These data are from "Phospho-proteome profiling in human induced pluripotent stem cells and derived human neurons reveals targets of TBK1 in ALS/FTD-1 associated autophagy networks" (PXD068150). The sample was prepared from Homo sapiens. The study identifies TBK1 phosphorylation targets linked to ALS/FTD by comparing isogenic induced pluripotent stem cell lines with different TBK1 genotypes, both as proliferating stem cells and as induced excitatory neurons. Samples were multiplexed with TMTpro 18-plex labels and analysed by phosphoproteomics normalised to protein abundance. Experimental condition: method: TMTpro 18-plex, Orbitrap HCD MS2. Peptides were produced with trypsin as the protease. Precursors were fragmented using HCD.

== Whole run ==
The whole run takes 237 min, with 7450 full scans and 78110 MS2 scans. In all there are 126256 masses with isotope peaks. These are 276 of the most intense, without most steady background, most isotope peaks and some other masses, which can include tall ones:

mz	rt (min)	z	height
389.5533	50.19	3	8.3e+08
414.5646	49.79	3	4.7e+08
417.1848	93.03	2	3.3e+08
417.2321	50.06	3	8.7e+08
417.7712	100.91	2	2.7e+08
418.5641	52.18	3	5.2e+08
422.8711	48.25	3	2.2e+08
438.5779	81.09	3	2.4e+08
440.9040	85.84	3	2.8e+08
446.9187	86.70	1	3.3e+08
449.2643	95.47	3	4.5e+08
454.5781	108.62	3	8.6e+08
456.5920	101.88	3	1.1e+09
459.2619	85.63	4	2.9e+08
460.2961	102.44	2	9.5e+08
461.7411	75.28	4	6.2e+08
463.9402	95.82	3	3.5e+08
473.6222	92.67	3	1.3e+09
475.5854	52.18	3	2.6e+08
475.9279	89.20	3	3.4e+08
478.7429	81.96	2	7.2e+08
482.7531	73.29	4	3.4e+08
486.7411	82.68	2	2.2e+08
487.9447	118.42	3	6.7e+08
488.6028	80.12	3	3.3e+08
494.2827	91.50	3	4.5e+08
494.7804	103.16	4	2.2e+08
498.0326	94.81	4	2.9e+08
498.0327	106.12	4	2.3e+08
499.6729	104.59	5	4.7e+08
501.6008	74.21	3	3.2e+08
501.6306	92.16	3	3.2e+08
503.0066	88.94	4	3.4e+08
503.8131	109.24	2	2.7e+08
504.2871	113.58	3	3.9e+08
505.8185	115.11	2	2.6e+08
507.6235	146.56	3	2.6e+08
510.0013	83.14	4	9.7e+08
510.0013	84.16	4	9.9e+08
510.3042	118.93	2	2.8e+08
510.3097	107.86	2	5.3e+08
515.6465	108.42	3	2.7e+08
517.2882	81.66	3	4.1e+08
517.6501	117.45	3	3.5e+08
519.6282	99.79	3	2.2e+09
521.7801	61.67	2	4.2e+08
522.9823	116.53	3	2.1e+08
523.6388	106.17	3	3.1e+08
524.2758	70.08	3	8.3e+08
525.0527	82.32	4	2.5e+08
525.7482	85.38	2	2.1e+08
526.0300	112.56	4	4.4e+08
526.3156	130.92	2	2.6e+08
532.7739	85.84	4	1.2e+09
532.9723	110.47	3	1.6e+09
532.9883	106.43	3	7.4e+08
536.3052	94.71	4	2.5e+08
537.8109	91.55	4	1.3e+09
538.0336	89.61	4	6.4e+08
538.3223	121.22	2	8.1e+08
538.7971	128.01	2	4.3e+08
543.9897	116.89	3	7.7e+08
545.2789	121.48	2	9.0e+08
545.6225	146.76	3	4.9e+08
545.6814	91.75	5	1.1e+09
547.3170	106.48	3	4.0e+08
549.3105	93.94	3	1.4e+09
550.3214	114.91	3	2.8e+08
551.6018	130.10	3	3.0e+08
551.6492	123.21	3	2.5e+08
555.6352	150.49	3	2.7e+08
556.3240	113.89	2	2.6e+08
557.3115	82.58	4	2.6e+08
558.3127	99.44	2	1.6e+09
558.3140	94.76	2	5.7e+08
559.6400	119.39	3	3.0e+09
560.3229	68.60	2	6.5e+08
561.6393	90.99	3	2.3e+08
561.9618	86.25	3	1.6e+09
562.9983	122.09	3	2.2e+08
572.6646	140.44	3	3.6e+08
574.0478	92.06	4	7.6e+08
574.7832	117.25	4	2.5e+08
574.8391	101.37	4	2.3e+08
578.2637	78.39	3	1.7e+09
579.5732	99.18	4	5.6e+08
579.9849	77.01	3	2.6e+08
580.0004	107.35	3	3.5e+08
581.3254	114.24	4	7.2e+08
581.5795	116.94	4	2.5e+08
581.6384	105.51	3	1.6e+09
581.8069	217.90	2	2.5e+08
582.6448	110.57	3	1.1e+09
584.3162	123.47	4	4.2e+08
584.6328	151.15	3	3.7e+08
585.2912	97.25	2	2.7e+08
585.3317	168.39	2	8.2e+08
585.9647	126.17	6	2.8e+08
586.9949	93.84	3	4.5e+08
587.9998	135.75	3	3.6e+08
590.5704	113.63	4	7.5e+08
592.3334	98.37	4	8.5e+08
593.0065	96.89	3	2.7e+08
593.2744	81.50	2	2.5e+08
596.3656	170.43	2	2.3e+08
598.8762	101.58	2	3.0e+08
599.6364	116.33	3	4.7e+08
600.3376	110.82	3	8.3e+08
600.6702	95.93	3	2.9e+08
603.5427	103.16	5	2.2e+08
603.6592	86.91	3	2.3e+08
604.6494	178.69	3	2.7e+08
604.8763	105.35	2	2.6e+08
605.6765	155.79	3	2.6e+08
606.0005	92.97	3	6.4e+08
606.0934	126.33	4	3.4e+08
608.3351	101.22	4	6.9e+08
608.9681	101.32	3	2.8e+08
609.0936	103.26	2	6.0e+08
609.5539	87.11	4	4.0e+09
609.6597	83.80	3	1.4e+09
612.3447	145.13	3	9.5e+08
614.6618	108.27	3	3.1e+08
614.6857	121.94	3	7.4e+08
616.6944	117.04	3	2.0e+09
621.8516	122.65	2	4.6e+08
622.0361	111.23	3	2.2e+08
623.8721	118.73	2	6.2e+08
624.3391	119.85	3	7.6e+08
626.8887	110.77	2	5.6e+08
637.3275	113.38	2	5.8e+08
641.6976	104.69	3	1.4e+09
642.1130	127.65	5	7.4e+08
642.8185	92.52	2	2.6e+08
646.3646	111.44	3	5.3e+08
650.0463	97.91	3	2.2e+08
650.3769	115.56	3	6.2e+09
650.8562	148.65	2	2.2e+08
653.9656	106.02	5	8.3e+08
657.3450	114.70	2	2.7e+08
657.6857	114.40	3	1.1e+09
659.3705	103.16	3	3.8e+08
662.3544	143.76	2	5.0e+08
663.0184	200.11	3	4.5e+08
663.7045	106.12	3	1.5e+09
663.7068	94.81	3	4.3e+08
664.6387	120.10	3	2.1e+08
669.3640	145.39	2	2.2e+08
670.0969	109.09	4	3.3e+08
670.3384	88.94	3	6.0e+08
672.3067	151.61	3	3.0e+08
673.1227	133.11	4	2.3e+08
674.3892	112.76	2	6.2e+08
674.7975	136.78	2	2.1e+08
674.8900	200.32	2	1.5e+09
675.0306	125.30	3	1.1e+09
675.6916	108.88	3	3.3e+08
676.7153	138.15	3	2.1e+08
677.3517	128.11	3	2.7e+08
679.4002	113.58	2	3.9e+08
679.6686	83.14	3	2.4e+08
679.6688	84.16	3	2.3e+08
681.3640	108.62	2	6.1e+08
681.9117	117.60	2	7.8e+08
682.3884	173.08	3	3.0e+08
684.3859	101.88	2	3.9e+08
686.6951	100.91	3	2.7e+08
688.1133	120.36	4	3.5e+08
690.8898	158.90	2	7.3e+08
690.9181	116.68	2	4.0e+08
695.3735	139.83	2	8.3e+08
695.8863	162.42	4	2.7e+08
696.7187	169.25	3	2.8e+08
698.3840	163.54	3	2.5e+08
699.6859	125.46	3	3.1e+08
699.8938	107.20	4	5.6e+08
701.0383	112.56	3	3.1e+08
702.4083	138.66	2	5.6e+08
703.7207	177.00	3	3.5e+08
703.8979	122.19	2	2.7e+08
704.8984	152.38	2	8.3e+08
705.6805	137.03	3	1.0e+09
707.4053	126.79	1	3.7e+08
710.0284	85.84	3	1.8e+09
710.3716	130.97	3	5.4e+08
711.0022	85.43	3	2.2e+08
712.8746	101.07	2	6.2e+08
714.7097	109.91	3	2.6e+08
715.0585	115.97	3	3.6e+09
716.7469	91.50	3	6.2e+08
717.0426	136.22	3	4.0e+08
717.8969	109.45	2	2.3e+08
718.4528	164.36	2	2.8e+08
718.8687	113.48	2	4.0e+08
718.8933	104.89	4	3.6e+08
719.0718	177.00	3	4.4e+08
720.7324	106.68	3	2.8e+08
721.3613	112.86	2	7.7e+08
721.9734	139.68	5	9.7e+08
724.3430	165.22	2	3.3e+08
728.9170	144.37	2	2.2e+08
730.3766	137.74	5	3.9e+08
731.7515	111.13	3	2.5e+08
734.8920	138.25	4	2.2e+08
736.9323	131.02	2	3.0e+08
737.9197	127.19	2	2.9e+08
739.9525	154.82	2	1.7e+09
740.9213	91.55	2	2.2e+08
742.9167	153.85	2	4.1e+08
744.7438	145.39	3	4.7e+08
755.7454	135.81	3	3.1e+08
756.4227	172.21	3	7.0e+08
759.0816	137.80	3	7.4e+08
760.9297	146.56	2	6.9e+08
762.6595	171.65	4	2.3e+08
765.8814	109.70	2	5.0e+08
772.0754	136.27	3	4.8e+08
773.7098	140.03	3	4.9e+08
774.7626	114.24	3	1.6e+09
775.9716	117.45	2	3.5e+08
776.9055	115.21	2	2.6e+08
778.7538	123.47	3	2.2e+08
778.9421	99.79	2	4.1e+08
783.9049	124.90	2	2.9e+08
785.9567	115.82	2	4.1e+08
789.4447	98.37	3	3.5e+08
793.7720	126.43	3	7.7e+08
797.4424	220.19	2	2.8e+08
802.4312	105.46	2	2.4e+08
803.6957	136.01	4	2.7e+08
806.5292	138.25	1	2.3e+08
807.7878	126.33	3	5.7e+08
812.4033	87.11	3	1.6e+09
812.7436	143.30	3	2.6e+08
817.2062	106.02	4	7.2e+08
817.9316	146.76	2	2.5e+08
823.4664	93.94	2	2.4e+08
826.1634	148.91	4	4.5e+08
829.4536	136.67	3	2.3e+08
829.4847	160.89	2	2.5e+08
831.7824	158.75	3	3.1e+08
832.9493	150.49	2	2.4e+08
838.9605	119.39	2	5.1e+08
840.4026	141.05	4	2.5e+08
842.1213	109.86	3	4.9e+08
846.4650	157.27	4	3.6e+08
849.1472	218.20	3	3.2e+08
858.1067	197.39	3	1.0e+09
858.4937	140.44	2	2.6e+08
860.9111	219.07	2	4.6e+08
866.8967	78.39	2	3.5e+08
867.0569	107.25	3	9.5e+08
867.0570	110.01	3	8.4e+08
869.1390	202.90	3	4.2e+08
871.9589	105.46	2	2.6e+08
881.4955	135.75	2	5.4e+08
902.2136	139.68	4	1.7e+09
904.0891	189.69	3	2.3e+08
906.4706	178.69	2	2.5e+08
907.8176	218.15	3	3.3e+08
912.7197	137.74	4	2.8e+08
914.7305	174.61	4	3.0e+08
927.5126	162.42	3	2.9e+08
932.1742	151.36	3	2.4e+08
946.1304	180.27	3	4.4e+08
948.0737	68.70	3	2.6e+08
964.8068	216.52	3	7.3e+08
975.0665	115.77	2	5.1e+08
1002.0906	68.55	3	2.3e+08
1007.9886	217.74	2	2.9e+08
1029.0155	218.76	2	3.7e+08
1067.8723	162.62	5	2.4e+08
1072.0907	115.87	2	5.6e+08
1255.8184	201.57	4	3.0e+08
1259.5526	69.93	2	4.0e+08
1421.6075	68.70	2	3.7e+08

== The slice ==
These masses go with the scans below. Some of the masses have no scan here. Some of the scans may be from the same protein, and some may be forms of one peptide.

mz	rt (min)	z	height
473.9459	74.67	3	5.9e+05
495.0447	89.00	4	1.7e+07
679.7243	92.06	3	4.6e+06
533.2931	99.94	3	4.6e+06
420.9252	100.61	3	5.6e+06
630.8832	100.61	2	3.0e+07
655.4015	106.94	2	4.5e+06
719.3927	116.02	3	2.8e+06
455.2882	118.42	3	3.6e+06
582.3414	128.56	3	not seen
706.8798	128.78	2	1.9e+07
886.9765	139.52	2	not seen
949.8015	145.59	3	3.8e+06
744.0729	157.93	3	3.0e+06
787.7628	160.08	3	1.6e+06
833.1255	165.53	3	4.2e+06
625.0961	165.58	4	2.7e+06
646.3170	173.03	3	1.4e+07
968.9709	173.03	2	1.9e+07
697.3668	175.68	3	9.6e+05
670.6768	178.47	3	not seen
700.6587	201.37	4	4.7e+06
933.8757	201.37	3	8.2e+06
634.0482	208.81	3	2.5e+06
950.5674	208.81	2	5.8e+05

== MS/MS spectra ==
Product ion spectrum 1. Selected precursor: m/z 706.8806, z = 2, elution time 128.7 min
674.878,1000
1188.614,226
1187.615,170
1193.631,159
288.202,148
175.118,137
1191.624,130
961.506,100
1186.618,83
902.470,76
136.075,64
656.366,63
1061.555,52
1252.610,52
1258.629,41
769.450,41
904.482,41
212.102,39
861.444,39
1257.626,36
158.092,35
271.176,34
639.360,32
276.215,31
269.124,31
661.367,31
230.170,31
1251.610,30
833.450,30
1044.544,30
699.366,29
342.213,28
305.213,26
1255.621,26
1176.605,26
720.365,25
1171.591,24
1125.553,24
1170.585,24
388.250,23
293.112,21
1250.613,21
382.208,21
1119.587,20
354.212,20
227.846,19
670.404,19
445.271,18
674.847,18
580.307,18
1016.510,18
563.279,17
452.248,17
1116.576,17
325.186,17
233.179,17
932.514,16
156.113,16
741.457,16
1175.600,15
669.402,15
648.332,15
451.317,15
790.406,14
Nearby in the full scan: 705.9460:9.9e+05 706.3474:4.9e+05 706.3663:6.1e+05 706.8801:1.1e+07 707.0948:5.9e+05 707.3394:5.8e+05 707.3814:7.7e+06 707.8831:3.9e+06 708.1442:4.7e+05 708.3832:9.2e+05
Sequences that fit: {"(tmtpro)-M(ox)GPNIYELR": "99%"}
Peak assignments:
175.118,y1
288.202,y2
580.307,y4
904.482,y7
961.506,y8
452.248,b1
720.365,b4
833.450,b5
1125.553,b7
158.092,y1-NH3
271.176,y2-NH3
563.279,y4-NH3
790.406,y6-NH3
445.271,b2-CH4SO
656.366,b4-CH4SO
769.450,b5-CH4SO
932.514,b6-CH4SO
1061.555,b7-CH4SO
674.878,parent-CH4SO++
136.075,immonium Y
305.213,whole tag

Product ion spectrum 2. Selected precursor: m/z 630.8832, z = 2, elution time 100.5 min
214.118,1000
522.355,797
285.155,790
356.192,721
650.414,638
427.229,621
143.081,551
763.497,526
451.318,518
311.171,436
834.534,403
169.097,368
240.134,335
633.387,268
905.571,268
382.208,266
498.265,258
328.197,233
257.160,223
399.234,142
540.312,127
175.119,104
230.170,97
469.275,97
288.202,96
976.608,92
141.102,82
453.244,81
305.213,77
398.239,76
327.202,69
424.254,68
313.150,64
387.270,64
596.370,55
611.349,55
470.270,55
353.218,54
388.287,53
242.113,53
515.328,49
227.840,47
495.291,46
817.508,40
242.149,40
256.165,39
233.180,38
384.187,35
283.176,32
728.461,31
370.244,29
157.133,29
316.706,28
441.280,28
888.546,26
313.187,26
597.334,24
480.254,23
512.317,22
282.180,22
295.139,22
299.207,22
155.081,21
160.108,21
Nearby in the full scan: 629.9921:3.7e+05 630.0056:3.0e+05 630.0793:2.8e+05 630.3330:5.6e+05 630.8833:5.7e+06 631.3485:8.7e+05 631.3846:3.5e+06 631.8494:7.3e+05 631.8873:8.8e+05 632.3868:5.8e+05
Sequences that fit: {"AAAAAAALQAK(tmtpro)": "99%"}
Peak assignments:
451.318,y1
522.355,y2
650.414,y3
763.497,y4
834.534,y5
905.571,y6
976.608,y7
143.081,b2
214.118,b3
285.155,b4
356.192,b5
427.229,b6
498.265,b7
611.349,b8
633.387,y3-NH3
817.508,y5-NH3
888.546,y6-NH3
480.254,b7-H2O
257.160,a4
328.197,a5
399.234,a6
470.270,a7
242.149,internal-LQ
256.165,internal-AAL
313.187,internal-ALQ
327.202,internal-AAAL
305.213,whole tag

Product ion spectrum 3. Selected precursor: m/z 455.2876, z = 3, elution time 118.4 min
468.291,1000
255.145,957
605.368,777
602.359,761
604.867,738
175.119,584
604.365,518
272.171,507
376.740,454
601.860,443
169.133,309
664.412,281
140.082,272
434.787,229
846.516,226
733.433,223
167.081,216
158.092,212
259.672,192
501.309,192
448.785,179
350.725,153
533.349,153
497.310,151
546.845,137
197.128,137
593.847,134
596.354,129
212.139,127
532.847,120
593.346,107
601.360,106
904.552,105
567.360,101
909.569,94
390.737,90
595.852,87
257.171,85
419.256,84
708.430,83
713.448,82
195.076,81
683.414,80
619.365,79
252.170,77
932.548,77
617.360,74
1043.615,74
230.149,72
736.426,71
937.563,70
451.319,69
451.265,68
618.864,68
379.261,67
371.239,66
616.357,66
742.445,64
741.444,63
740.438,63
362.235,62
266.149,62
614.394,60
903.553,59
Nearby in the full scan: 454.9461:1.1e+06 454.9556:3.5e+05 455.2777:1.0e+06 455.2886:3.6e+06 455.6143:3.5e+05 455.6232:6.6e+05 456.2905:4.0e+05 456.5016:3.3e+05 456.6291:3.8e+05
Sequences that fit: {"(tmtpro)-GRLS(-h2o)PVPVPR": "90%"}
Peak assignments:
175.119,y1
272.171,y2
371.239,y3
468.291,y4
567.360,y5
664.412,y6
733.433,y7
846.516,y8
362.235,b1
259.672,b2++
350.725,b4++
448.785,b6++
497.310,b7++
546.845,b8++
158.092,y1-NH3
255.145,y2-NH3
451.265,y4-NH3
501.309,b2-NH3
614.394,b3-NH3
683.414,b4-NH3
390.737,b5-NH3++
167.081,internal-S(-h2o)P
169.133,internal-PV-CO
197.128,internal-PV
266.149,internal-S(-h2o)PV

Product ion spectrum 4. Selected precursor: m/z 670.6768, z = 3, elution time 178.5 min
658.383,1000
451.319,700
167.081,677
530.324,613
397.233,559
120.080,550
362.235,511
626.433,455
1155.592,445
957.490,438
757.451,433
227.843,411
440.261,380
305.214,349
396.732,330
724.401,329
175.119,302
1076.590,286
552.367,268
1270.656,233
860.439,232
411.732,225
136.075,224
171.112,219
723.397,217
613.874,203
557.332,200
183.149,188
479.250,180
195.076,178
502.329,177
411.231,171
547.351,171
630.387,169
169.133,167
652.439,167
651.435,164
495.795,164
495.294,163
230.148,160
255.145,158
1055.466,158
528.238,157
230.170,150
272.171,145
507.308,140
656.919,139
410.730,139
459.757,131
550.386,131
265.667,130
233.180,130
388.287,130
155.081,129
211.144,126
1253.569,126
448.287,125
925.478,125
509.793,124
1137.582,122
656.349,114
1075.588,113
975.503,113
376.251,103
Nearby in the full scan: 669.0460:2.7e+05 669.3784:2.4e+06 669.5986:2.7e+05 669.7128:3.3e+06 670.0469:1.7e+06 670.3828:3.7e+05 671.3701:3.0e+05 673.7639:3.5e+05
Sequences that fit: {"(tmtpro)-GPAQVPTPGFFS(ph)PAPR": "99%"}
Peak assignments:
175.119,y1
272.171,y2
440.261,y4
1055.466,y9
528.238,y9++
1253.569,y11
362.235,b1
530.324,b3
658.383,b4
757.451,b5
255.145,y2-NH3
656.349,y6-H3PO4
860.439,y8-H3PO4
957.490,y9-H3PO4
479.250,y9-H3PO4++
1155.592,y11-H3PO4
502.329,a3
630.387,a4
120.080,immonium F
305.214,whole tag

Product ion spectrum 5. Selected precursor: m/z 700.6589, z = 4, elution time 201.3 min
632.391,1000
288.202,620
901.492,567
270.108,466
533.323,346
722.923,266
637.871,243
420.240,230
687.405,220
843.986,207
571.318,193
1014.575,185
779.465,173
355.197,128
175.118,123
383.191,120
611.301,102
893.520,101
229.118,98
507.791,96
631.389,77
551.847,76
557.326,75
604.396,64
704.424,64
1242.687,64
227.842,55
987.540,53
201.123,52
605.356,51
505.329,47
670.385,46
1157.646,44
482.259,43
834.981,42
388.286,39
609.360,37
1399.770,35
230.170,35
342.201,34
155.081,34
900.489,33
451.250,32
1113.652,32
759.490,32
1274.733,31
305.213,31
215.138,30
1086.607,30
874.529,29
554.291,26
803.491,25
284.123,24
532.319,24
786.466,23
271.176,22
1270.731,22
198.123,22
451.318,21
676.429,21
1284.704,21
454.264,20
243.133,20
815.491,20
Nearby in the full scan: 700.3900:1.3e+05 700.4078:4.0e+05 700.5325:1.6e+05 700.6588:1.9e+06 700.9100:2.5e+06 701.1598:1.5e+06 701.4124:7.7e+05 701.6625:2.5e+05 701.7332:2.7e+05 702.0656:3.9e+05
Sequences that fit: {"(tmtpro)-DIVPGDIVEIAVGDK(tmtpro)VPADIR": "99%"}
Peak assignments:
175.118,y1
288.202,y2
571.318,y5
670.385,y6
551.847,y7++
609.360,y8++
1274.733,y9
637.871,y9++
687.405,y10++
722.923,y11++
779.465,y12++
843.986,y13++
893.520,y14++
420.240,b1
533.323,b2
632.391,b3
786.466,b5
901.492,b6
1014.575,b7
1113.652,b8
1242.687,b9
271.176,y2-NH3
554.291,y5-NH3
834.981,y13-H2O++
505.329,a2
604.396,a3
155.081,internal-PG
201.123,internal-DI-CO
215.138,internal-EI-CO
229.118,internal-DI
243.133,internal-EI
270.108,internal-PGD
284.123,internal-PAD
342.201,internal-IVE
383.191,internal-PGDI
482.259,internal-PGDIV
605.356,internal-GDK(tmtpro)
611.301,internal-PGDIVE
704.424,internal-VGDK(tmtpro)
305.213,whole tag

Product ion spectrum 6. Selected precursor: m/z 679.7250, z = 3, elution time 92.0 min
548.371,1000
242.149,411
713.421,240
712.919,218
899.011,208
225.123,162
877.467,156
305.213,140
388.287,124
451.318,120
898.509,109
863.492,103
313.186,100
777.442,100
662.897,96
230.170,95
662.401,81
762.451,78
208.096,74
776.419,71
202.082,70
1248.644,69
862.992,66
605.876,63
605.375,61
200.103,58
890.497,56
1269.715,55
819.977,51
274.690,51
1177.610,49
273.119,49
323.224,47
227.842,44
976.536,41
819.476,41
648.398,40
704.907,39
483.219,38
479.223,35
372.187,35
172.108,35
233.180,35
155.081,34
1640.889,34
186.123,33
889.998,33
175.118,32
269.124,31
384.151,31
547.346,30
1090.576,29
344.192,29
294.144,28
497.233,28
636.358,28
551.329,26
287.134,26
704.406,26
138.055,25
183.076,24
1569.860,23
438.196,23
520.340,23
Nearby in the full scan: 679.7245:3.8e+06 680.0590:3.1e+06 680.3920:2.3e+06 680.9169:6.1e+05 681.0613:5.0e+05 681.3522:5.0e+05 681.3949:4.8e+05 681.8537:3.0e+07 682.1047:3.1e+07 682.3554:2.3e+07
Sequences that fit: {"LQASNVTNK(tmtpro)NDPK(tmtpro)": "99%"}
Peak assignments:
451.318,y1
548.371,y2
274.690,y2++
777.442,y4
605.375,y5++
662.401,y6++
712.919,y7++
762.451,y8++
819.476,y9++
862.992,y10++
898.509,y11++
242.149,b2
313.186,b3
704.406,y7-NH3++
889.998,y11-NH3++
225.123,b2-NH3
497.233,b5-NH3
172.108,internal-QA-CO
200.103,internal-QA
202.082,internal-SN
269.124,internal-QAS-H2O
273.119,internal-ASN
287.134,internal-QAS
372.187,internal-ASNV
648.398,internal-TNK(tmtpro)
776.419,internal-NK(tmtpro)ND
305.213,whole tag
605.876,y5++ isotope
662.897,y6++ isotope
704.907,y7-NH3++ isotope
713.421,y7++ isotope
819.977,y9++ isotope
863.492,y10++ isotope
890.497,y11-NH3++ isotope
899.011,y11++ isotope

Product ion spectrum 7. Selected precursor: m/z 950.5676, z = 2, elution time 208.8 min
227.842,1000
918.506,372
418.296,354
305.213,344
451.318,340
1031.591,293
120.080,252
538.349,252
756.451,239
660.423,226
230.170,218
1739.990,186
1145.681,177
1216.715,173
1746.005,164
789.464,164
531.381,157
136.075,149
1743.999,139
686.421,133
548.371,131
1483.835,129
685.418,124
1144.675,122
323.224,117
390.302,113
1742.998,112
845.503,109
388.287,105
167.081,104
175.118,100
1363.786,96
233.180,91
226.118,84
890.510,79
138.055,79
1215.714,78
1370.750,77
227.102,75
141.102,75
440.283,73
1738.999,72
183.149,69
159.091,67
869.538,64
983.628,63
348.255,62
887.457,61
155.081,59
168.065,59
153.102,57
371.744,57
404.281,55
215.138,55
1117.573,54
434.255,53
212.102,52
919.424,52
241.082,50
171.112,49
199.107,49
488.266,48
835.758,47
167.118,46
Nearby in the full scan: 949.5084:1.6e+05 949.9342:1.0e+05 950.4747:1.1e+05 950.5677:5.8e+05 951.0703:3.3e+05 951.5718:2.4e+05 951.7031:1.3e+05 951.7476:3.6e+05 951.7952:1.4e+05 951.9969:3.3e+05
Sequences that fit: {"(tmtpro)-LLEEEIIAFSK(tmtpro)": "99%"}
Peak assignments:
451.318,y1
538.349,y2
685.418,y3
756.451,y4
869.538,y5
418.296,b1
531.381,b2
660.423,b3
789.464,b4
918.506,b5
1031.591,b6
1144.675,b7
1215.714,b8
390.302,a1
890.510,a5
120.080,immonium F
305.213,whole tag

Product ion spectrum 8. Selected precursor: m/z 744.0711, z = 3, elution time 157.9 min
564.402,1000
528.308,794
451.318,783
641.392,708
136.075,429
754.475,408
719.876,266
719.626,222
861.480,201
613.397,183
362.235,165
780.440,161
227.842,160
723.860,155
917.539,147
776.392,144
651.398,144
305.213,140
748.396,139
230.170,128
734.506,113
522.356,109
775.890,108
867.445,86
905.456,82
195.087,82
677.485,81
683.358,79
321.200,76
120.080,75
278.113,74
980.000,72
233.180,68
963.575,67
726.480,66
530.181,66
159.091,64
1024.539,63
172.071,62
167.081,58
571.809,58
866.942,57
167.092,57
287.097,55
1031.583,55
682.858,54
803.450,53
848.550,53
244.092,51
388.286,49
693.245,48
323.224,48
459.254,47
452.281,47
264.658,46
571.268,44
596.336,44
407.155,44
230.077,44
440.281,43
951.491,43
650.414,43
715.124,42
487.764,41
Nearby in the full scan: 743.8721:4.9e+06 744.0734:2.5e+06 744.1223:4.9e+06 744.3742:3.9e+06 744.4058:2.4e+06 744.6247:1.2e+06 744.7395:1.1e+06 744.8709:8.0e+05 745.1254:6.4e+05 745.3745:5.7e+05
Sequences that fit: {"(tmtpro)-GP(ox)C(cam)IIYNEDNGIIK(tmtpro)": "75%"}
Peak assignments:
451.318,y1
564.402,y2
677.485,y3
734.506,y4
848.550,y5
963.575,y6
362.235,b1
748.396,b4
861.480,b5
1024.539,b6
287.097,internal-DNG
407.155,internal-YNE
136.075,immonium Y
305.213,whole tag

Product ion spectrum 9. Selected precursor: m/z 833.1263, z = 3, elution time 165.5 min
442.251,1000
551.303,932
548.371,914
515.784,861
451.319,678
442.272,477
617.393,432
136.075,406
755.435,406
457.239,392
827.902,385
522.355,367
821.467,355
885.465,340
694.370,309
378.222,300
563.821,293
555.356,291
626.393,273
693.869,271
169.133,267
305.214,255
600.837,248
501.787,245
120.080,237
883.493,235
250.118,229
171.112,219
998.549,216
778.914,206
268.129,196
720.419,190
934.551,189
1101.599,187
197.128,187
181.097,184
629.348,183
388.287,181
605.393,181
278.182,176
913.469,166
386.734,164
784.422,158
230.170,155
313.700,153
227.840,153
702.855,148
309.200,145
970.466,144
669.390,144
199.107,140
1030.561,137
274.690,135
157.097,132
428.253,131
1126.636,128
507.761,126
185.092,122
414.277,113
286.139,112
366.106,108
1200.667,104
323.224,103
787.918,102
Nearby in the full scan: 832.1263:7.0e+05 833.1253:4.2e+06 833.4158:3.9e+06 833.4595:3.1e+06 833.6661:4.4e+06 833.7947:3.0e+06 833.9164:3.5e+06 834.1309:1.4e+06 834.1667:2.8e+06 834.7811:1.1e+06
Sequences that fit: {"(tmtpro)-HLAEQFAVGEIITDM(ox)AK(tmtpro)": "99%"}
Peak assignments:
451.319,y1
522.355,y2
669.390,y3
784.422,y4
885.465,y5
998.549,y6
442.272,b1
555.356,b2
278.182,b2++
626.393,b3
313.700,b3++
755.435,b4
378.222,b4++
883.493,b5
442.251,b5++
1030.561,b6
515.784,b6++
1101.599,b7
551.303,b7++
1200.667,b8
600.837,b8++
629.348,b9++
693.869,b10++
605.393,y3-CH4SO
720.419,y4-CH4SO
821.467,y5-CH4SO
934.551,y6-CH4SO
414.277,a1
157.097,internal-VG
171.112,internal-AV
268.129,internal-VGE-H2O
286.139,internal-VGE
120.080,immonium F
305.214,whole tag
694.370,b10++ isotope

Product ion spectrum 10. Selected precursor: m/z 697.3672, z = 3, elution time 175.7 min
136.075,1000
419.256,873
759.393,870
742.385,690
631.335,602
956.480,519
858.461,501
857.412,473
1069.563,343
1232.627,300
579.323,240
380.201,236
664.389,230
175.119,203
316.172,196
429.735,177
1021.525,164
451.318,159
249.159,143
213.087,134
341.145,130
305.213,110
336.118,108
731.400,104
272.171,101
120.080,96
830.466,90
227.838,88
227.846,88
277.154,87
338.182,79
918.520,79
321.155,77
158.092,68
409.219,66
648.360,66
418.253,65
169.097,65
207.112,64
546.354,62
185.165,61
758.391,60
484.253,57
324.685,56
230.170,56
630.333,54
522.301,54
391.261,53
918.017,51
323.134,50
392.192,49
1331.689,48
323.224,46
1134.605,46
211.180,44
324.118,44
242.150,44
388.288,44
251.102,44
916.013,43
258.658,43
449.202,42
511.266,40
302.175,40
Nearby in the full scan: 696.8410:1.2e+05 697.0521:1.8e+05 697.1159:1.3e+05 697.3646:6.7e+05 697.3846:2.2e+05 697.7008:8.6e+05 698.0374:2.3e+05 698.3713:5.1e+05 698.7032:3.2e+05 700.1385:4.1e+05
Sequences that fit: {"(tmtpro)-NPDQVYLVDYGLAYR": "99%"}
Peak assignments:
175.119,y1
338.182,y2
409.219,y3
522.301,y4
579.323,y5
742.385,y6
857.412,y7
956.480,y8
1069.563,y9
1232.627,y10
1331.689,y11
419.256,b1
631.335,b3
759.393,b4
858.461,b5
1021.525,b6
1134.605,b7
158.092,y1-NH3
321.155,y2-NH3
392.192,y3-NH3
391.261,a1
731.400,a4
830.466,a5
213.087,internal-PD
242.150,internal-GLA
249.159,internal-YL-CO
277.154,internal-YL
336.118,internal-DYG
341.145,internal-PDQ
449.202,internal-DYGL
136.075,immonium Y
305.213,whole tag

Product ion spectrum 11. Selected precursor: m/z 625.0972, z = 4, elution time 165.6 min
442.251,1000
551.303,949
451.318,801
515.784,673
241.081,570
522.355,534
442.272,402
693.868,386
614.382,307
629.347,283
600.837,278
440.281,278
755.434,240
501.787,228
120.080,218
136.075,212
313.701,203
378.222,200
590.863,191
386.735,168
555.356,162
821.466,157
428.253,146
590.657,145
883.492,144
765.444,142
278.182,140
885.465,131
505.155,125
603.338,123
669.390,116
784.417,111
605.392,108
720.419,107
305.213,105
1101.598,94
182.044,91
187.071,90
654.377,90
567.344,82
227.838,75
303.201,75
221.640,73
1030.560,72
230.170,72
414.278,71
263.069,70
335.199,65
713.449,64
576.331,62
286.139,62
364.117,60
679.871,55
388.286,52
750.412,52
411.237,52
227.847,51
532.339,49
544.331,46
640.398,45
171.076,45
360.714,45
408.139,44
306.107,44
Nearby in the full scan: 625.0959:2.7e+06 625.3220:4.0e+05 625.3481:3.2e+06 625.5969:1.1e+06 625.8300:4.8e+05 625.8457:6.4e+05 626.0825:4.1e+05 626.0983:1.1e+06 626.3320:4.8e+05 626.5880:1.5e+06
The same neutral mass as scan 9, at another charge and at about the same time. The peaks in common include scan 9's b8++, b9++, b10++, y1, y2, y3, y4 and y5.
Sequences that fit: {"(tmtpro)-HLAEQFAVGEIITDM(ox)AK(tmtpro)": "99%"}
Peak assignments:
451.318,y1
522.355,y2
669.390,y3
335.199,y3++
784.417,y4
885.465,y5
442.272,b1
221.640,b1++
555.356,b2
278.182,b2++
313.701,b3++
755.434,b4
378.222,b4++
883.492,b5
442.251,b5++
1030.560,b6
515.784,b6++
1101.598,b7
551.303,b7++
600.837,b8++
629.347,b9++
693.868,b10++
750.412,b11++
605.392,y3-CH4SO
303.201,y3-CH4SO++
720.419,y4-CH4SO
821.466,y5-CH4SO
414.278,a1
187.071,internal-GE
263.069,internal-DM(ox)
286.139,internal-VGE
364.117,internal-TDM(ox)
120.080,immonium F
305.213,whole tag

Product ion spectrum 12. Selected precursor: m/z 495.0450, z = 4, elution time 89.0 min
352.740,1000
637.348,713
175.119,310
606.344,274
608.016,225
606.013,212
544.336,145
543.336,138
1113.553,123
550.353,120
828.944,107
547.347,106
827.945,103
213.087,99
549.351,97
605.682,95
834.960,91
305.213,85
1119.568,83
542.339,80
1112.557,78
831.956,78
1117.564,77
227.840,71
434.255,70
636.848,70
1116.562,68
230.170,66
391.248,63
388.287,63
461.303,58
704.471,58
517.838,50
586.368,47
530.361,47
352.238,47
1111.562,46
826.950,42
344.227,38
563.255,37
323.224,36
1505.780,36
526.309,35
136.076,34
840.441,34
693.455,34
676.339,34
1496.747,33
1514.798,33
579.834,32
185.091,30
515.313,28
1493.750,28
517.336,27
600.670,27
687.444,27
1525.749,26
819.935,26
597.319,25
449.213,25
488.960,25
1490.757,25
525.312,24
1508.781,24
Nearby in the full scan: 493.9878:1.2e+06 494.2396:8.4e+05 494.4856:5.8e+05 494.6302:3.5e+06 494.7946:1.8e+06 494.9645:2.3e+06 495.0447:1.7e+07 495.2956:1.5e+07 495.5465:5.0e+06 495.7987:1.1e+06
Sequences that fit: {"(tmtpro)-EYK(tmtpro)EDPK(tmtpro)R": "99%"}
Peak assignments:
175.119,y1
704.471,y3
352.740,y3++
434.255,b1
597.319,b2
515.313,b3++
579.834,b4++
637.348,b5++
687.444,y3-NH3
344.227,y3-NH3++
840.441,internal-YK(tmtpro)ED
136.076,immonium Y
305.213,whole tag

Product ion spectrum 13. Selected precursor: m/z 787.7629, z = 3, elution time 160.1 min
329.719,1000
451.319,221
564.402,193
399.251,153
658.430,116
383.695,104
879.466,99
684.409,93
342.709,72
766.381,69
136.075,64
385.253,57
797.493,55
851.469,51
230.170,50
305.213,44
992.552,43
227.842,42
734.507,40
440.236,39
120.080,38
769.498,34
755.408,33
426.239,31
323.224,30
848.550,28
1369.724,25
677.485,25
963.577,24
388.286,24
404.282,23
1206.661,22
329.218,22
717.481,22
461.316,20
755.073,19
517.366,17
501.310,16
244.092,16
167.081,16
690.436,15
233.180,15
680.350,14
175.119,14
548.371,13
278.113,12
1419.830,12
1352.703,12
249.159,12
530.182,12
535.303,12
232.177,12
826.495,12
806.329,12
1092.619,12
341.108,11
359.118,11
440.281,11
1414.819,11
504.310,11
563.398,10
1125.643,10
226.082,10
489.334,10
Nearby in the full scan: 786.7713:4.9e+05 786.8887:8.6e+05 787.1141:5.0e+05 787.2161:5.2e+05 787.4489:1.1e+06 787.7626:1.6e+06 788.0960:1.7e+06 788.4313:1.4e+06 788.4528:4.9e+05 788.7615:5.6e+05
Sequences that fit: {"(tmtpro)-RGPC(triox)IIYNEDNGIIK(tmtpro)": "90%"}
Peak assignments:
451.319,y1
564.402,y2
677.485,y3
734.507,y4
848.550,y5
963.577,y6
1092.619,y7
1206.661,y8
1369.724,y9
461.316,b1
766.381,b4
383.695,b4++
879.466,b5
440.236,b5++
992.552,b6
717.481,y4-NH3
1352.703,y9-NH3
501.310,b2-NH3
851.469,a5
341.108,internal-NED-H2O
359.118,internal-NED
136.075,immonium Y
305.213,whole tag

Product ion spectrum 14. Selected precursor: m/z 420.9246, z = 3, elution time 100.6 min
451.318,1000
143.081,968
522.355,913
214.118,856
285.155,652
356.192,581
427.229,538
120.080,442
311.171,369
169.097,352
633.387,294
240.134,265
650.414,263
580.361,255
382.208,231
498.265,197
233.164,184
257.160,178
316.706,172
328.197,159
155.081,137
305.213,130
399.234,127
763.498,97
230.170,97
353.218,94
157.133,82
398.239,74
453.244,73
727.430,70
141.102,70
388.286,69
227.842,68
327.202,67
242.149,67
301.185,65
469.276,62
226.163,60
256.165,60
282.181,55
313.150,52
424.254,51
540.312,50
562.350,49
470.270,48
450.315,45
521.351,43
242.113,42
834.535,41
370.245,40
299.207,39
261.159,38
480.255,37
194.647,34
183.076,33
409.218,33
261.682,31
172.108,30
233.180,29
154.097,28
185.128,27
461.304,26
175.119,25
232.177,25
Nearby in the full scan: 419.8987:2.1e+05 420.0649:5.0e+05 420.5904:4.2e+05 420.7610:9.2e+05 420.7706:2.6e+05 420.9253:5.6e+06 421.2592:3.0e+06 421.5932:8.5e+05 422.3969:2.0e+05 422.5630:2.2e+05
Same neutral mass as scan 2, in a different charge state and at about the same time. Shared peaks include scan 2's b5, b6, b7, y1, y2, y3, y4 and y5.
Sequences that fit: {"AAAAAAALQAK(tmtpro)": "99%"}
Peak assignments:
451.318,y1
226.163,y1++
522.355,y2
261.682,y2++
650.414,y3
763.498,y4
834.535,y5
143.081,b2
214.118,b3
285.155,b4
356.192,b5
427.229,b6
498.265,b7
633.387,y3-NH3
409.218,b6-H2O
480.255,b7-H2O
257.160,a4
328.197,a5
399.234,a6
470.270,a7
157.133,internal-AL-CO
185.128,internal-AL
242.149,internal-LQ
256.165,internal-AAL
327.202,internal-AAAL
305.213,whole tag

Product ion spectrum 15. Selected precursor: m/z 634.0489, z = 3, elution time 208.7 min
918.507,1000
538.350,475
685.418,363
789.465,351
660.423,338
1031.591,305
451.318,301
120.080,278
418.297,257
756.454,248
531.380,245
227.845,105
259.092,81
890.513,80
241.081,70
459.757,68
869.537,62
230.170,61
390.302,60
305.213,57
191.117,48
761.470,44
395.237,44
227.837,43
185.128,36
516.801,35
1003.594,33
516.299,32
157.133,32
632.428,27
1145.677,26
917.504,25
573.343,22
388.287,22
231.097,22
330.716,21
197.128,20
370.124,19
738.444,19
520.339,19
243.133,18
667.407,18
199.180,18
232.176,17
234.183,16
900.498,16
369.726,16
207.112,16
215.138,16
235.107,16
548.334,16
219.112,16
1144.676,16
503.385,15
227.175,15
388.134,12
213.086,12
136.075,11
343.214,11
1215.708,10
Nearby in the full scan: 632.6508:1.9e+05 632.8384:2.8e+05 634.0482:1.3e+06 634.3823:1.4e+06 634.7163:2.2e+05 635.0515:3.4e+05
The same neutral mass as scan 7, at another charge and at about the same time. Recurring here: that scan's b6, b7, b8, y1, y2, y3, y4 and y5.
Sequences that fit: {"(tmtpro)-LLEEEIIAFSK(tmtpro)": "99%"}
Peak assignments:
451.318,y1
538.350,y2
685.418,y3
343.214,y3++
756.454,y4
869.537,y5
418.297,b1
531.380,b2
660.423,b3
789.465,b4
918.507,b5
1031.591,b6
1144.676,b7
1215.708,b8
520.339,y2-H2O
667.407,y3-H2O
738.444,y4-H2O
369.726,y4-H2O++
900.498,b5-H2O
390.302,a1
503.385,a2
632.428,a3
761.470,a4
890.513,a5
1003.594,a6
157.133,internal-IA-CO
185.128,internal-IA
191.117,internal-AF-CO
199.180,internal-II-CO
207.112,internal-FS-CO
215.138,internal-LE-CO
219.112,internal-AF
227.175,internal-II
231.097,internal-EE-CO
235.107,internal-FS
241.081,internal-EE-H2O
243.133,internal-LE
259.092,internal-EE
370.124,internal-EEE-H2O
388.134,internal-EEE
120.080,immonium F
305.213,whole tag

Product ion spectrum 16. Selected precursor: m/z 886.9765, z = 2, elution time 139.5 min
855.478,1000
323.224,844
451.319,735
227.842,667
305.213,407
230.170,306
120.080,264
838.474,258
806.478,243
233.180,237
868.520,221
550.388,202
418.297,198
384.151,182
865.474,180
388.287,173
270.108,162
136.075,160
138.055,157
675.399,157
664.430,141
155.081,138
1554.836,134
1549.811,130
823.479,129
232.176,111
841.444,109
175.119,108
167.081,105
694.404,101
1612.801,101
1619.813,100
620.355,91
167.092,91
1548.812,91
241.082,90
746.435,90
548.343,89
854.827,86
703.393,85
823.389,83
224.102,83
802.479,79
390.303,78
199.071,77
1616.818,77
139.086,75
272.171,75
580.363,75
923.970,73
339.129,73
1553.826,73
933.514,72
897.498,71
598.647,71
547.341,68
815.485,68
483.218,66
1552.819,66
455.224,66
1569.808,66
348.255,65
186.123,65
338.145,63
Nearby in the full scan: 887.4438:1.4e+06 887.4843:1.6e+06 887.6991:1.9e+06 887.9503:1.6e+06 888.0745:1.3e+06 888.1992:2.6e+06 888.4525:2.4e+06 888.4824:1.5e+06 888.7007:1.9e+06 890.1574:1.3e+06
Sequences that fit: {"(tmtpro)-LEQAWM(ox)NEK(tmtpro)": "99%"}
Peak assignments:
451.319,y1
580.363,y2
694.404,y3
841.444,y4
418.297,b1
547.341,b2
675.399,b3
746.435,b4
390.303,a1
305.213,whole tag

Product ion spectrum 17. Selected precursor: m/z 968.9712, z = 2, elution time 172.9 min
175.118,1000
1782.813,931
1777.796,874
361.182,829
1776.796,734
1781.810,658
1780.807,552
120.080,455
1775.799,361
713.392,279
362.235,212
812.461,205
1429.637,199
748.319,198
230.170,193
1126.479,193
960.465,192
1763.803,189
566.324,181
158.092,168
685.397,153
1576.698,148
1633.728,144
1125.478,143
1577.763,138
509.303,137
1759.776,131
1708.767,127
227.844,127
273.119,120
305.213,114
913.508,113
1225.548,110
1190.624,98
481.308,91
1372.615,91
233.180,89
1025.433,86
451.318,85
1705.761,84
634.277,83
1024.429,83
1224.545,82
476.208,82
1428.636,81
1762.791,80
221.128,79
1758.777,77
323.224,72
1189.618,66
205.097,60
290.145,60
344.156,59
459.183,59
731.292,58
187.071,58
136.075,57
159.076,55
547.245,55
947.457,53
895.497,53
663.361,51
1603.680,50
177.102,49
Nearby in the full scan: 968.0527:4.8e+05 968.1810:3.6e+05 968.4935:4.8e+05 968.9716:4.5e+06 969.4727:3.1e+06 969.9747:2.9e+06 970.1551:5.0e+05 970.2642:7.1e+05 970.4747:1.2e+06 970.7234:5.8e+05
Sequences that fit: {"(tmtpro)-GFGFVTFENSADADR": "99%"}
Peak assignments:
175.118,y1
290.145,y2
361.182,y3
476.208,y4
547.245,y5
634.277,y6
748.319,y7
1024.429,y9
1125.478,y10
1224.545,y11
1428.636,y13
362.235,b1
509.303,b2
566.324,b3
713.392,b4
812.461,b5
913.508,b6
1189.618,b8
158.092,y1-NH3
273.119,y2-NH3
344.156,y3-NH3
459.183,y4-NH3
731.292,y7-NH3
895.497,b6-H2O
481.308,a2
685.397,a4
159.076,internal-SA
177.102,internal-FG-CO
187.071,internal-AD
205.097,internal-FG
120.080,immonium F
305.213,whole tag
1025.433,y9 isotope
1126.479,y10 isotope
1225.548,y11 isotope

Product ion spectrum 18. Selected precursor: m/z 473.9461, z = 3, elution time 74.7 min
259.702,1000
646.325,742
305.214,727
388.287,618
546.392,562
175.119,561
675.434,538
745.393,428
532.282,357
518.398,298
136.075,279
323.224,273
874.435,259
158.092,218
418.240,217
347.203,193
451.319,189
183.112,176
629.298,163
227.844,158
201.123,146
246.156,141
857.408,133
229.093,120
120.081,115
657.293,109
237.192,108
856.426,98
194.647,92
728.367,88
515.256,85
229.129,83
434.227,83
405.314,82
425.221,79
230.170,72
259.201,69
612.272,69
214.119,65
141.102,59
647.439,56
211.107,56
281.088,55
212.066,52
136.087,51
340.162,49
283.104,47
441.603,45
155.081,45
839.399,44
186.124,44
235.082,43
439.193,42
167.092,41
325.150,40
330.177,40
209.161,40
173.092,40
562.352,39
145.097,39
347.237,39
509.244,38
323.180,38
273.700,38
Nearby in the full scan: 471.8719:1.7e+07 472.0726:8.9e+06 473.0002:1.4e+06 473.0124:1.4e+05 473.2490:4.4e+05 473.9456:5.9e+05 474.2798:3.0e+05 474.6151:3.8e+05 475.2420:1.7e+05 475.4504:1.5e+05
Sequences that fit: {"K(tmtpro)IEVNNATAR": "70%", "(tmtpro)-KIEVNNATAR": "30%"}
Peak assignments under the best match:
175.119,y1
246.156,y2
347.203,y3
418.240,y4
532.282,y5
646.325,y6
745.393,y7
874.435,y8
546.392,b2
273.700,b2++
675.434,b3
158.092,y1-NH3
229.129,y2-NH3
330.177,y3-NH3
515.256,y5-NH3
629.298,y6-NH3
728.367,y7-NH3
856.426,y8-H2O
857.408,y8-NH3
405.314,a1
518.398,a2
647.439,a3
145.097,internal-AT-CO
155.081,internal-AT-H2O
173.092,internal-AT
186.124,internal-VN-CO
214.119,internal-VN
229.093,internal-NN
305.214,whole tag

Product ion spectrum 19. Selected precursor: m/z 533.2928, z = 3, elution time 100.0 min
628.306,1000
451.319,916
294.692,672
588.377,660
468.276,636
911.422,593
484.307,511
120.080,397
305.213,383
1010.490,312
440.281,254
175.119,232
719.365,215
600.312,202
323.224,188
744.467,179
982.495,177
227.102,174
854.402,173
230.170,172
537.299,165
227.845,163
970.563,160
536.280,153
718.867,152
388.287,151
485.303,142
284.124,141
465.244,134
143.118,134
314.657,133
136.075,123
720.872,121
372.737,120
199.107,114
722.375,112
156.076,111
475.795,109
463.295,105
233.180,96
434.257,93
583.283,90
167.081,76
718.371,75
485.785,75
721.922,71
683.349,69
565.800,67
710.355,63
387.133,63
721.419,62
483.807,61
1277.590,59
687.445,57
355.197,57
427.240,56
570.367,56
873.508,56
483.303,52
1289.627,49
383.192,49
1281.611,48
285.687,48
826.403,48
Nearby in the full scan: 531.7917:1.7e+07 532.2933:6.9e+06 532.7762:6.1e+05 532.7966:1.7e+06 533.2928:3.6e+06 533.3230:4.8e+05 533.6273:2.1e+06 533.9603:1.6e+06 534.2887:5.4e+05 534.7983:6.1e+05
Sequences that fit: {"(tmtpro)-YC(cam)PEGVHK(tmtpro)": "99%"}
Peak assignments:
451.319,y1
588.377,y2
294.692,y2++
687.445,y3
744.467,y4
372.737,y4++
873.508,y5
970.563,y6
485.785,y6++
565.800,y7++
468.276,b1
628.306,b2
854.402,b4
911.422,b5
1010.490,b6
570.367,y2-H2O
440.281,a1
600.312,a2
826.403,a4
982.495,a6
199.107,internal-PE-CO
227.102,internal-PE
284.124,internal-PEG
383.192,internal-PEGV
387.133,internal-C(cam)PE
136.075,immonium Y
305.213,whole tag

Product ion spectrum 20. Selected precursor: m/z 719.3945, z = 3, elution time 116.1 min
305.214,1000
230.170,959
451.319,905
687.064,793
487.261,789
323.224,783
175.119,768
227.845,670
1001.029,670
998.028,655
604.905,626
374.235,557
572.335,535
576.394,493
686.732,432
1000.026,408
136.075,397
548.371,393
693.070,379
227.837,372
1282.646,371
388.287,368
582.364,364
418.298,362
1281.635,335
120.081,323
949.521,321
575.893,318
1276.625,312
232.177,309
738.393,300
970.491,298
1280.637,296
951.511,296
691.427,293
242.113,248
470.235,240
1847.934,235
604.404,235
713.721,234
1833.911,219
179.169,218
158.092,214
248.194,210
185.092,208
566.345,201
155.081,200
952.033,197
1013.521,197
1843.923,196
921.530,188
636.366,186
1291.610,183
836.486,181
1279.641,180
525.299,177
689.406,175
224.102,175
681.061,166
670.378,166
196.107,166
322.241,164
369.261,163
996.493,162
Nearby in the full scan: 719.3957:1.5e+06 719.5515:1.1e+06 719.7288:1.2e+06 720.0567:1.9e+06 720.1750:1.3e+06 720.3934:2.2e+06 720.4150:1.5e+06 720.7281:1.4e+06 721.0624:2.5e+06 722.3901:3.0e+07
Sequences that fit: {"(tmtpro)-K(tmtpro)QYDQFGDDK(tmtpro)": "90%"}
Peak assignments:
451.319,y1
566.345,y2
738.393,y4
1013.521,y6
1291.610,y8
369.261,b1++
572.335,b4++
636.366,b5++
996.493,y6-NH3
713.721,parent-NH3+++
120.081,immonium F
136.075,immonium Y
305.214,whole tag

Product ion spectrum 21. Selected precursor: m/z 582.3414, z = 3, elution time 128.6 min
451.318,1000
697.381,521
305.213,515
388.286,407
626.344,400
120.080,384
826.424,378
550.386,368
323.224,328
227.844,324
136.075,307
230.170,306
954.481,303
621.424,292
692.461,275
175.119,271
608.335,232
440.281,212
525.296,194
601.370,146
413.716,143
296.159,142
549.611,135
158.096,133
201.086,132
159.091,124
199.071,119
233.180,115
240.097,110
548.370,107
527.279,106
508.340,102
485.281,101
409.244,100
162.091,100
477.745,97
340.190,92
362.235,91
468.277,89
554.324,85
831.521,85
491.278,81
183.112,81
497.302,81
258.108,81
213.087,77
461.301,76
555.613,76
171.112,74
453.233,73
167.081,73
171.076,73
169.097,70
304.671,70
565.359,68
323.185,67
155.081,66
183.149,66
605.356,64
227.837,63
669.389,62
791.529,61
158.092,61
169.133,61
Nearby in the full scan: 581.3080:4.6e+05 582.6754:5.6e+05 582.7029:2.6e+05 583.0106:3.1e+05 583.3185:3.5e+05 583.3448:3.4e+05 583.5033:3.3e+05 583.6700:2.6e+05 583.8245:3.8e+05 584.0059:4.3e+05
Sequences that fit: {"(tmtpro)-GYTAEQVAAVK(tmtpro)": "99%"}
Peak assignments:
451.318,y1
550.386,y2
621.424,y3
692.461,y4
791.529,y5
362.235,b1
525.296,b2
626.344,b3
697.381,b4
826.424,b5
954.481,b6
608.335,b3-H2O
497.302,a2
669.389,a4
171.112,internal-VA
201.086,internal-AE
240.097,internal-EQ-H2O
258.108,internal-EQ
136.075,immonium Y
305.213,whole tag

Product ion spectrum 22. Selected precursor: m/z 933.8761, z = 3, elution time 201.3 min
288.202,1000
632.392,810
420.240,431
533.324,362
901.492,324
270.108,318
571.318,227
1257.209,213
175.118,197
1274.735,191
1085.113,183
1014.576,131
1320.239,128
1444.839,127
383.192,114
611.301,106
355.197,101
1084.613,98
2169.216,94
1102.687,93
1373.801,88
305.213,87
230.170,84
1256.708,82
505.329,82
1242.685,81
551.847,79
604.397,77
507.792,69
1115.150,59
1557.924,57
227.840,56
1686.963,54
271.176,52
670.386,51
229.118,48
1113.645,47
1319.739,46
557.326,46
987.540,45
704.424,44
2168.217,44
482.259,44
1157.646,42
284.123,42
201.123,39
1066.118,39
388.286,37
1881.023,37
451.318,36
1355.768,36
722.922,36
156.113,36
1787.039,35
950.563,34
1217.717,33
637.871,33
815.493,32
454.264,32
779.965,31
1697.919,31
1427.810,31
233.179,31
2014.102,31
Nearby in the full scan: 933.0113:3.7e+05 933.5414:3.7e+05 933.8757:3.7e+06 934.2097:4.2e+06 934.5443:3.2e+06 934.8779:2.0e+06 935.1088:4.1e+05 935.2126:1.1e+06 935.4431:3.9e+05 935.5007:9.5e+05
The same neutral mass as scan 5, at another charge and at about the same time. Recurring here: that scan's y1, y2, y5, y6, y7++, y9, y9++ and y11++.
Sequences that fit: {"(tmtpro)-DIVPGDIVEIAVGDK(tmtpro)VPADIR": "99%"}
Peak assignments:
175.118,y1
288.202,y2
571.318,y5
670.386,y6
1102.687,y7
551.847,y7++
1217.717,y8
1274.735,y9
637.871,y9++
1373.801,y10
1444.839,y11
722.922,y11++
1557.924,y12
1686.963,y13
2168.217,y18
1084.613,y18++
420.240,b1
533.324,b2
632.392,b3
901.492,b6
1014.576,b7
1113.645,b8
1242.685,b9
1355.768,b10
1697.919,b14
1115.150,b16++
1256.708,b19++
271.176,y2-NH3
1427.810,y11-NH3
505.329,a2
604.397,a3
201.123,internal-DI-CO
229.118,internal-DI
270.108,internal-PGD
284.123,internal-PAD
383.192,internal-PGDI
482.259,internal-PGDIV
611.301,internal-PGDIVE
704.424,internal-VGDK(tmtpro)
305.213,whole tag
1085.113,y18++ isotope
1257.209,b19++ isotope
2169.216,y18 isotope

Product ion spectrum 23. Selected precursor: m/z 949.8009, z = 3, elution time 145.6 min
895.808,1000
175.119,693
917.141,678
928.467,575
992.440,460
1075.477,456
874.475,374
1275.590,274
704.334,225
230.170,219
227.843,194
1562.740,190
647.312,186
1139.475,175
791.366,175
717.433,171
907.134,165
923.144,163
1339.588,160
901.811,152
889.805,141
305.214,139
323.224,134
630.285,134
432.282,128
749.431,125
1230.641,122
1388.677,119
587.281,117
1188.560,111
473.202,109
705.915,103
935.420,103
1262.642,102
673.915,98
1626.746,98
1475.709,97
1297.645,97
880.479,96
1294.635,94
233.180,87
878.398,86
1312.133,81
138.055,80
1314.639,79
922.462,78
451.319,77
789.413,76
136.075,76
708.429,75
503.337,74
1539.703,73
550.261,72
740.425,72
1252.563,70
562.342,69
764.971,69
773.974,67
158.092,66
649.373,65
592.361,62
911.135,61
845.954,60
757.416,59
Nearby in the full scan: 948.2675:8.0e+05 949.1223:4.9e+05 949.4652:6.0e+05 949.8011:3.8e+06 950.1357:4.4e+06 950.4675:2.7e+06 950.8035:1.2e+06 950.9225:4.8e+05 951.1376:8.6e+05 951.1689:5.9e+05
Sequences that fit: {"(tmtpro)-GK(tmtpro)S(ph)M(ox)ISSLSIM(ox)GGSSGPPYDR": "99%"}
Peak assignments:
175.119,y1
550.261,y4
647.312,y5
704.334,y6
791.366,y7
878.398,y8
935.420,y9
992.440,y10
1139.475,y11
1252.563,y12
1339.588,y13
1539.703,y15
1626.746,y16
158.092,y1-NH3
630.285,y5-NH3
1075.477,y11-CH4SO
1188.560,y12-CH4SO
1275.590,y13-CH4SO
1388.677,y14-CH4SO
1475.709,y15-CH4SO
1562.740,y16-CH4SO
432.282,b3-H3PO4++
562.342,b5-H3PO4++
649.373,b7-H3PO4++
705.915,b8-H3PO4++
749.431,b9-H3PO4++
789.413,b9-H2O++
845.954,b10-H2O++
1230.641,b19-H3PO4++
917.141,parent-H3PO4+++
928.467,parent-CH4SO+++
473.202,internal-PPYD
136.075,immonium Y
305.214,whole tag

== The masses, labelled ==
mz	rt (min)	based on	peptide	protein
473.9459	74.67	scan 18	K(tmtpro)IEVNNATAR (site uncertain)	RBFOX1 (or a close relative)
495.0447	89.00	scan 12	(tmtpro)-EYK(tmtpro)EDPK(tmtpro)R	VRK1
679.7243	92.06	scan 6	LQASNVTNK(tmtpro)NDPK(tmtpro)	RALY
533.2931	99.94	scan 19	(tmtpro)-YC(cam)PEGVHK(tmtpro)	VRK1
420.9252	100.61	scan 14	AAAAAAALQAK(tmtpro)	RPL4
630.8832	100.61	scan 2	AAAAAAALQAK(tmtpro)	RPL4
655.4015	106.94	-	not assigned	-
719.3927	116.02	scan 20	(tmtpro)-K(tmtpro)QYDQFGDDK(tmtpro)	DNAJB12
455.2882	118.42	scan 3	(tmtpro)-GRLS(-h2o)PVPVPR	RALY
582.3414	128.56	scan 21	(tmtpro)-GYTAEQVAAVK(tmtpro)	DNAJB12
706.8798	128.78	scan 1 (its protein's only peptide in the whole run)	(tmtpro)-M(ox)GPNIYELR	NIPSNAP1 (rests on one peptide)
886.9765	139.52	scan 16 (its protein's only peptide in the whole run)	(tmtpro)-LEQAWM(ox)NEK(tmtpro)	GINS4 (rests on one peptide)
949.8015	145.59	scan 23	(tmtpro)-GK(tmtpro)S(ph)M(ox)ISSLSIM(ox)GGSSGPPYDR	LRP6
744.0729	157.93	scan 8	(tmtpro)-GP(ox)C(cam)IIYNEDNGIIK(tmtpro) (uncertain)	RPL4, if the peptide is right
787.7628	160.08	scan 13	(tmtpro)-RGPC(triox)IIYNEDNGIIK(tmtpro)	RPL4
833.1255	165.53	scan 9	(tmtpro)-HLAEQFAVGEIITDM(ox)AK(tmtpro)	VRK1
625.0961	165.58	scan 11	(tmtpro)-HLAEQFAVGEIITDM(ox)AK(tmtpro)	VRK1
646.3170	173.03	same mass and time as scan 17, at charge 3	(tmtpro)-GFGFVTFENSADADR	RBFOX1 (or a close relative)
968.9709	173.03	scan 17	(tmtpro)-GFGFVTFENSADADR	RBFOX1 (or a close relative)
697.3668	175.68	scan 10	(tmtpro)-NPDQVYLVDYGLAYR	VRK1
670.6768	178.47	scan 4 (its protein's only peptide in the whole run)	(tmtpro)-GPAQVPTPGFFS(ph)PAPR	ARHGAP33 (rests on one peptide)
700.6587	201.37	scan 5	(tmtpro)-DIVPGDIVEIAVGDK(tmtpro)VPADIR	ATP2A2
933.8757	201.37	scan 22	(tmtpro)-DIVPGDIVEIAVGDK(tmtpro)VPADIR	ATP2A2
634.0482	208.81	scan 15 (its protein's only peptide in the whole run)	(tmtpro)-LLEEEIIAFSK(tmtpro)	SEPTIN10 (rests on one peptide)
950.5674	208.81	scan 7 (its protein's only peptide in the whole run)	(tmtpro)-LLEEEIIAFSK(tmtpro)	SEPTIN10 (rests on one peptide)

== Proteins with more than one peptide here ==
- Scans 2, 13 and 14: 2 peptides of Large ribosomal subunit protein uL4 (RPL4, P36578). These scans cover residues 205-219 and 354-364 of its 427 residues. Scan 8 may belong here too.
- Scans 3 and 6: 2 peptides of RNA-binding protein Raly (RALY, Q9UKM9). These scans cover residues 5-17 and 132-141 of its 306 residues.
- Scans 9, 10, 11, 12 and 19: 4 peptides of Serine/threonine-protein kinase VRK1 (VRK1, Q99986). These scans cover residues 18-34 and 189-219 of its 396 residues.
- Scans 17 and 18: 2 peptides of RNA binding protein fox-1 homolog 1 (RBFOX1, Q9NWB1). These scans cover residues 157-171 and 185-194 of its 397 residues. Each could also come from a close relative.
- Scans 20 and 21: 2 peptides of DnaJ homolog subfamily B member 12 (DNAJB12, Q9NXW2). These scans cover residues 93-103 and 168-177 of its 375 residues.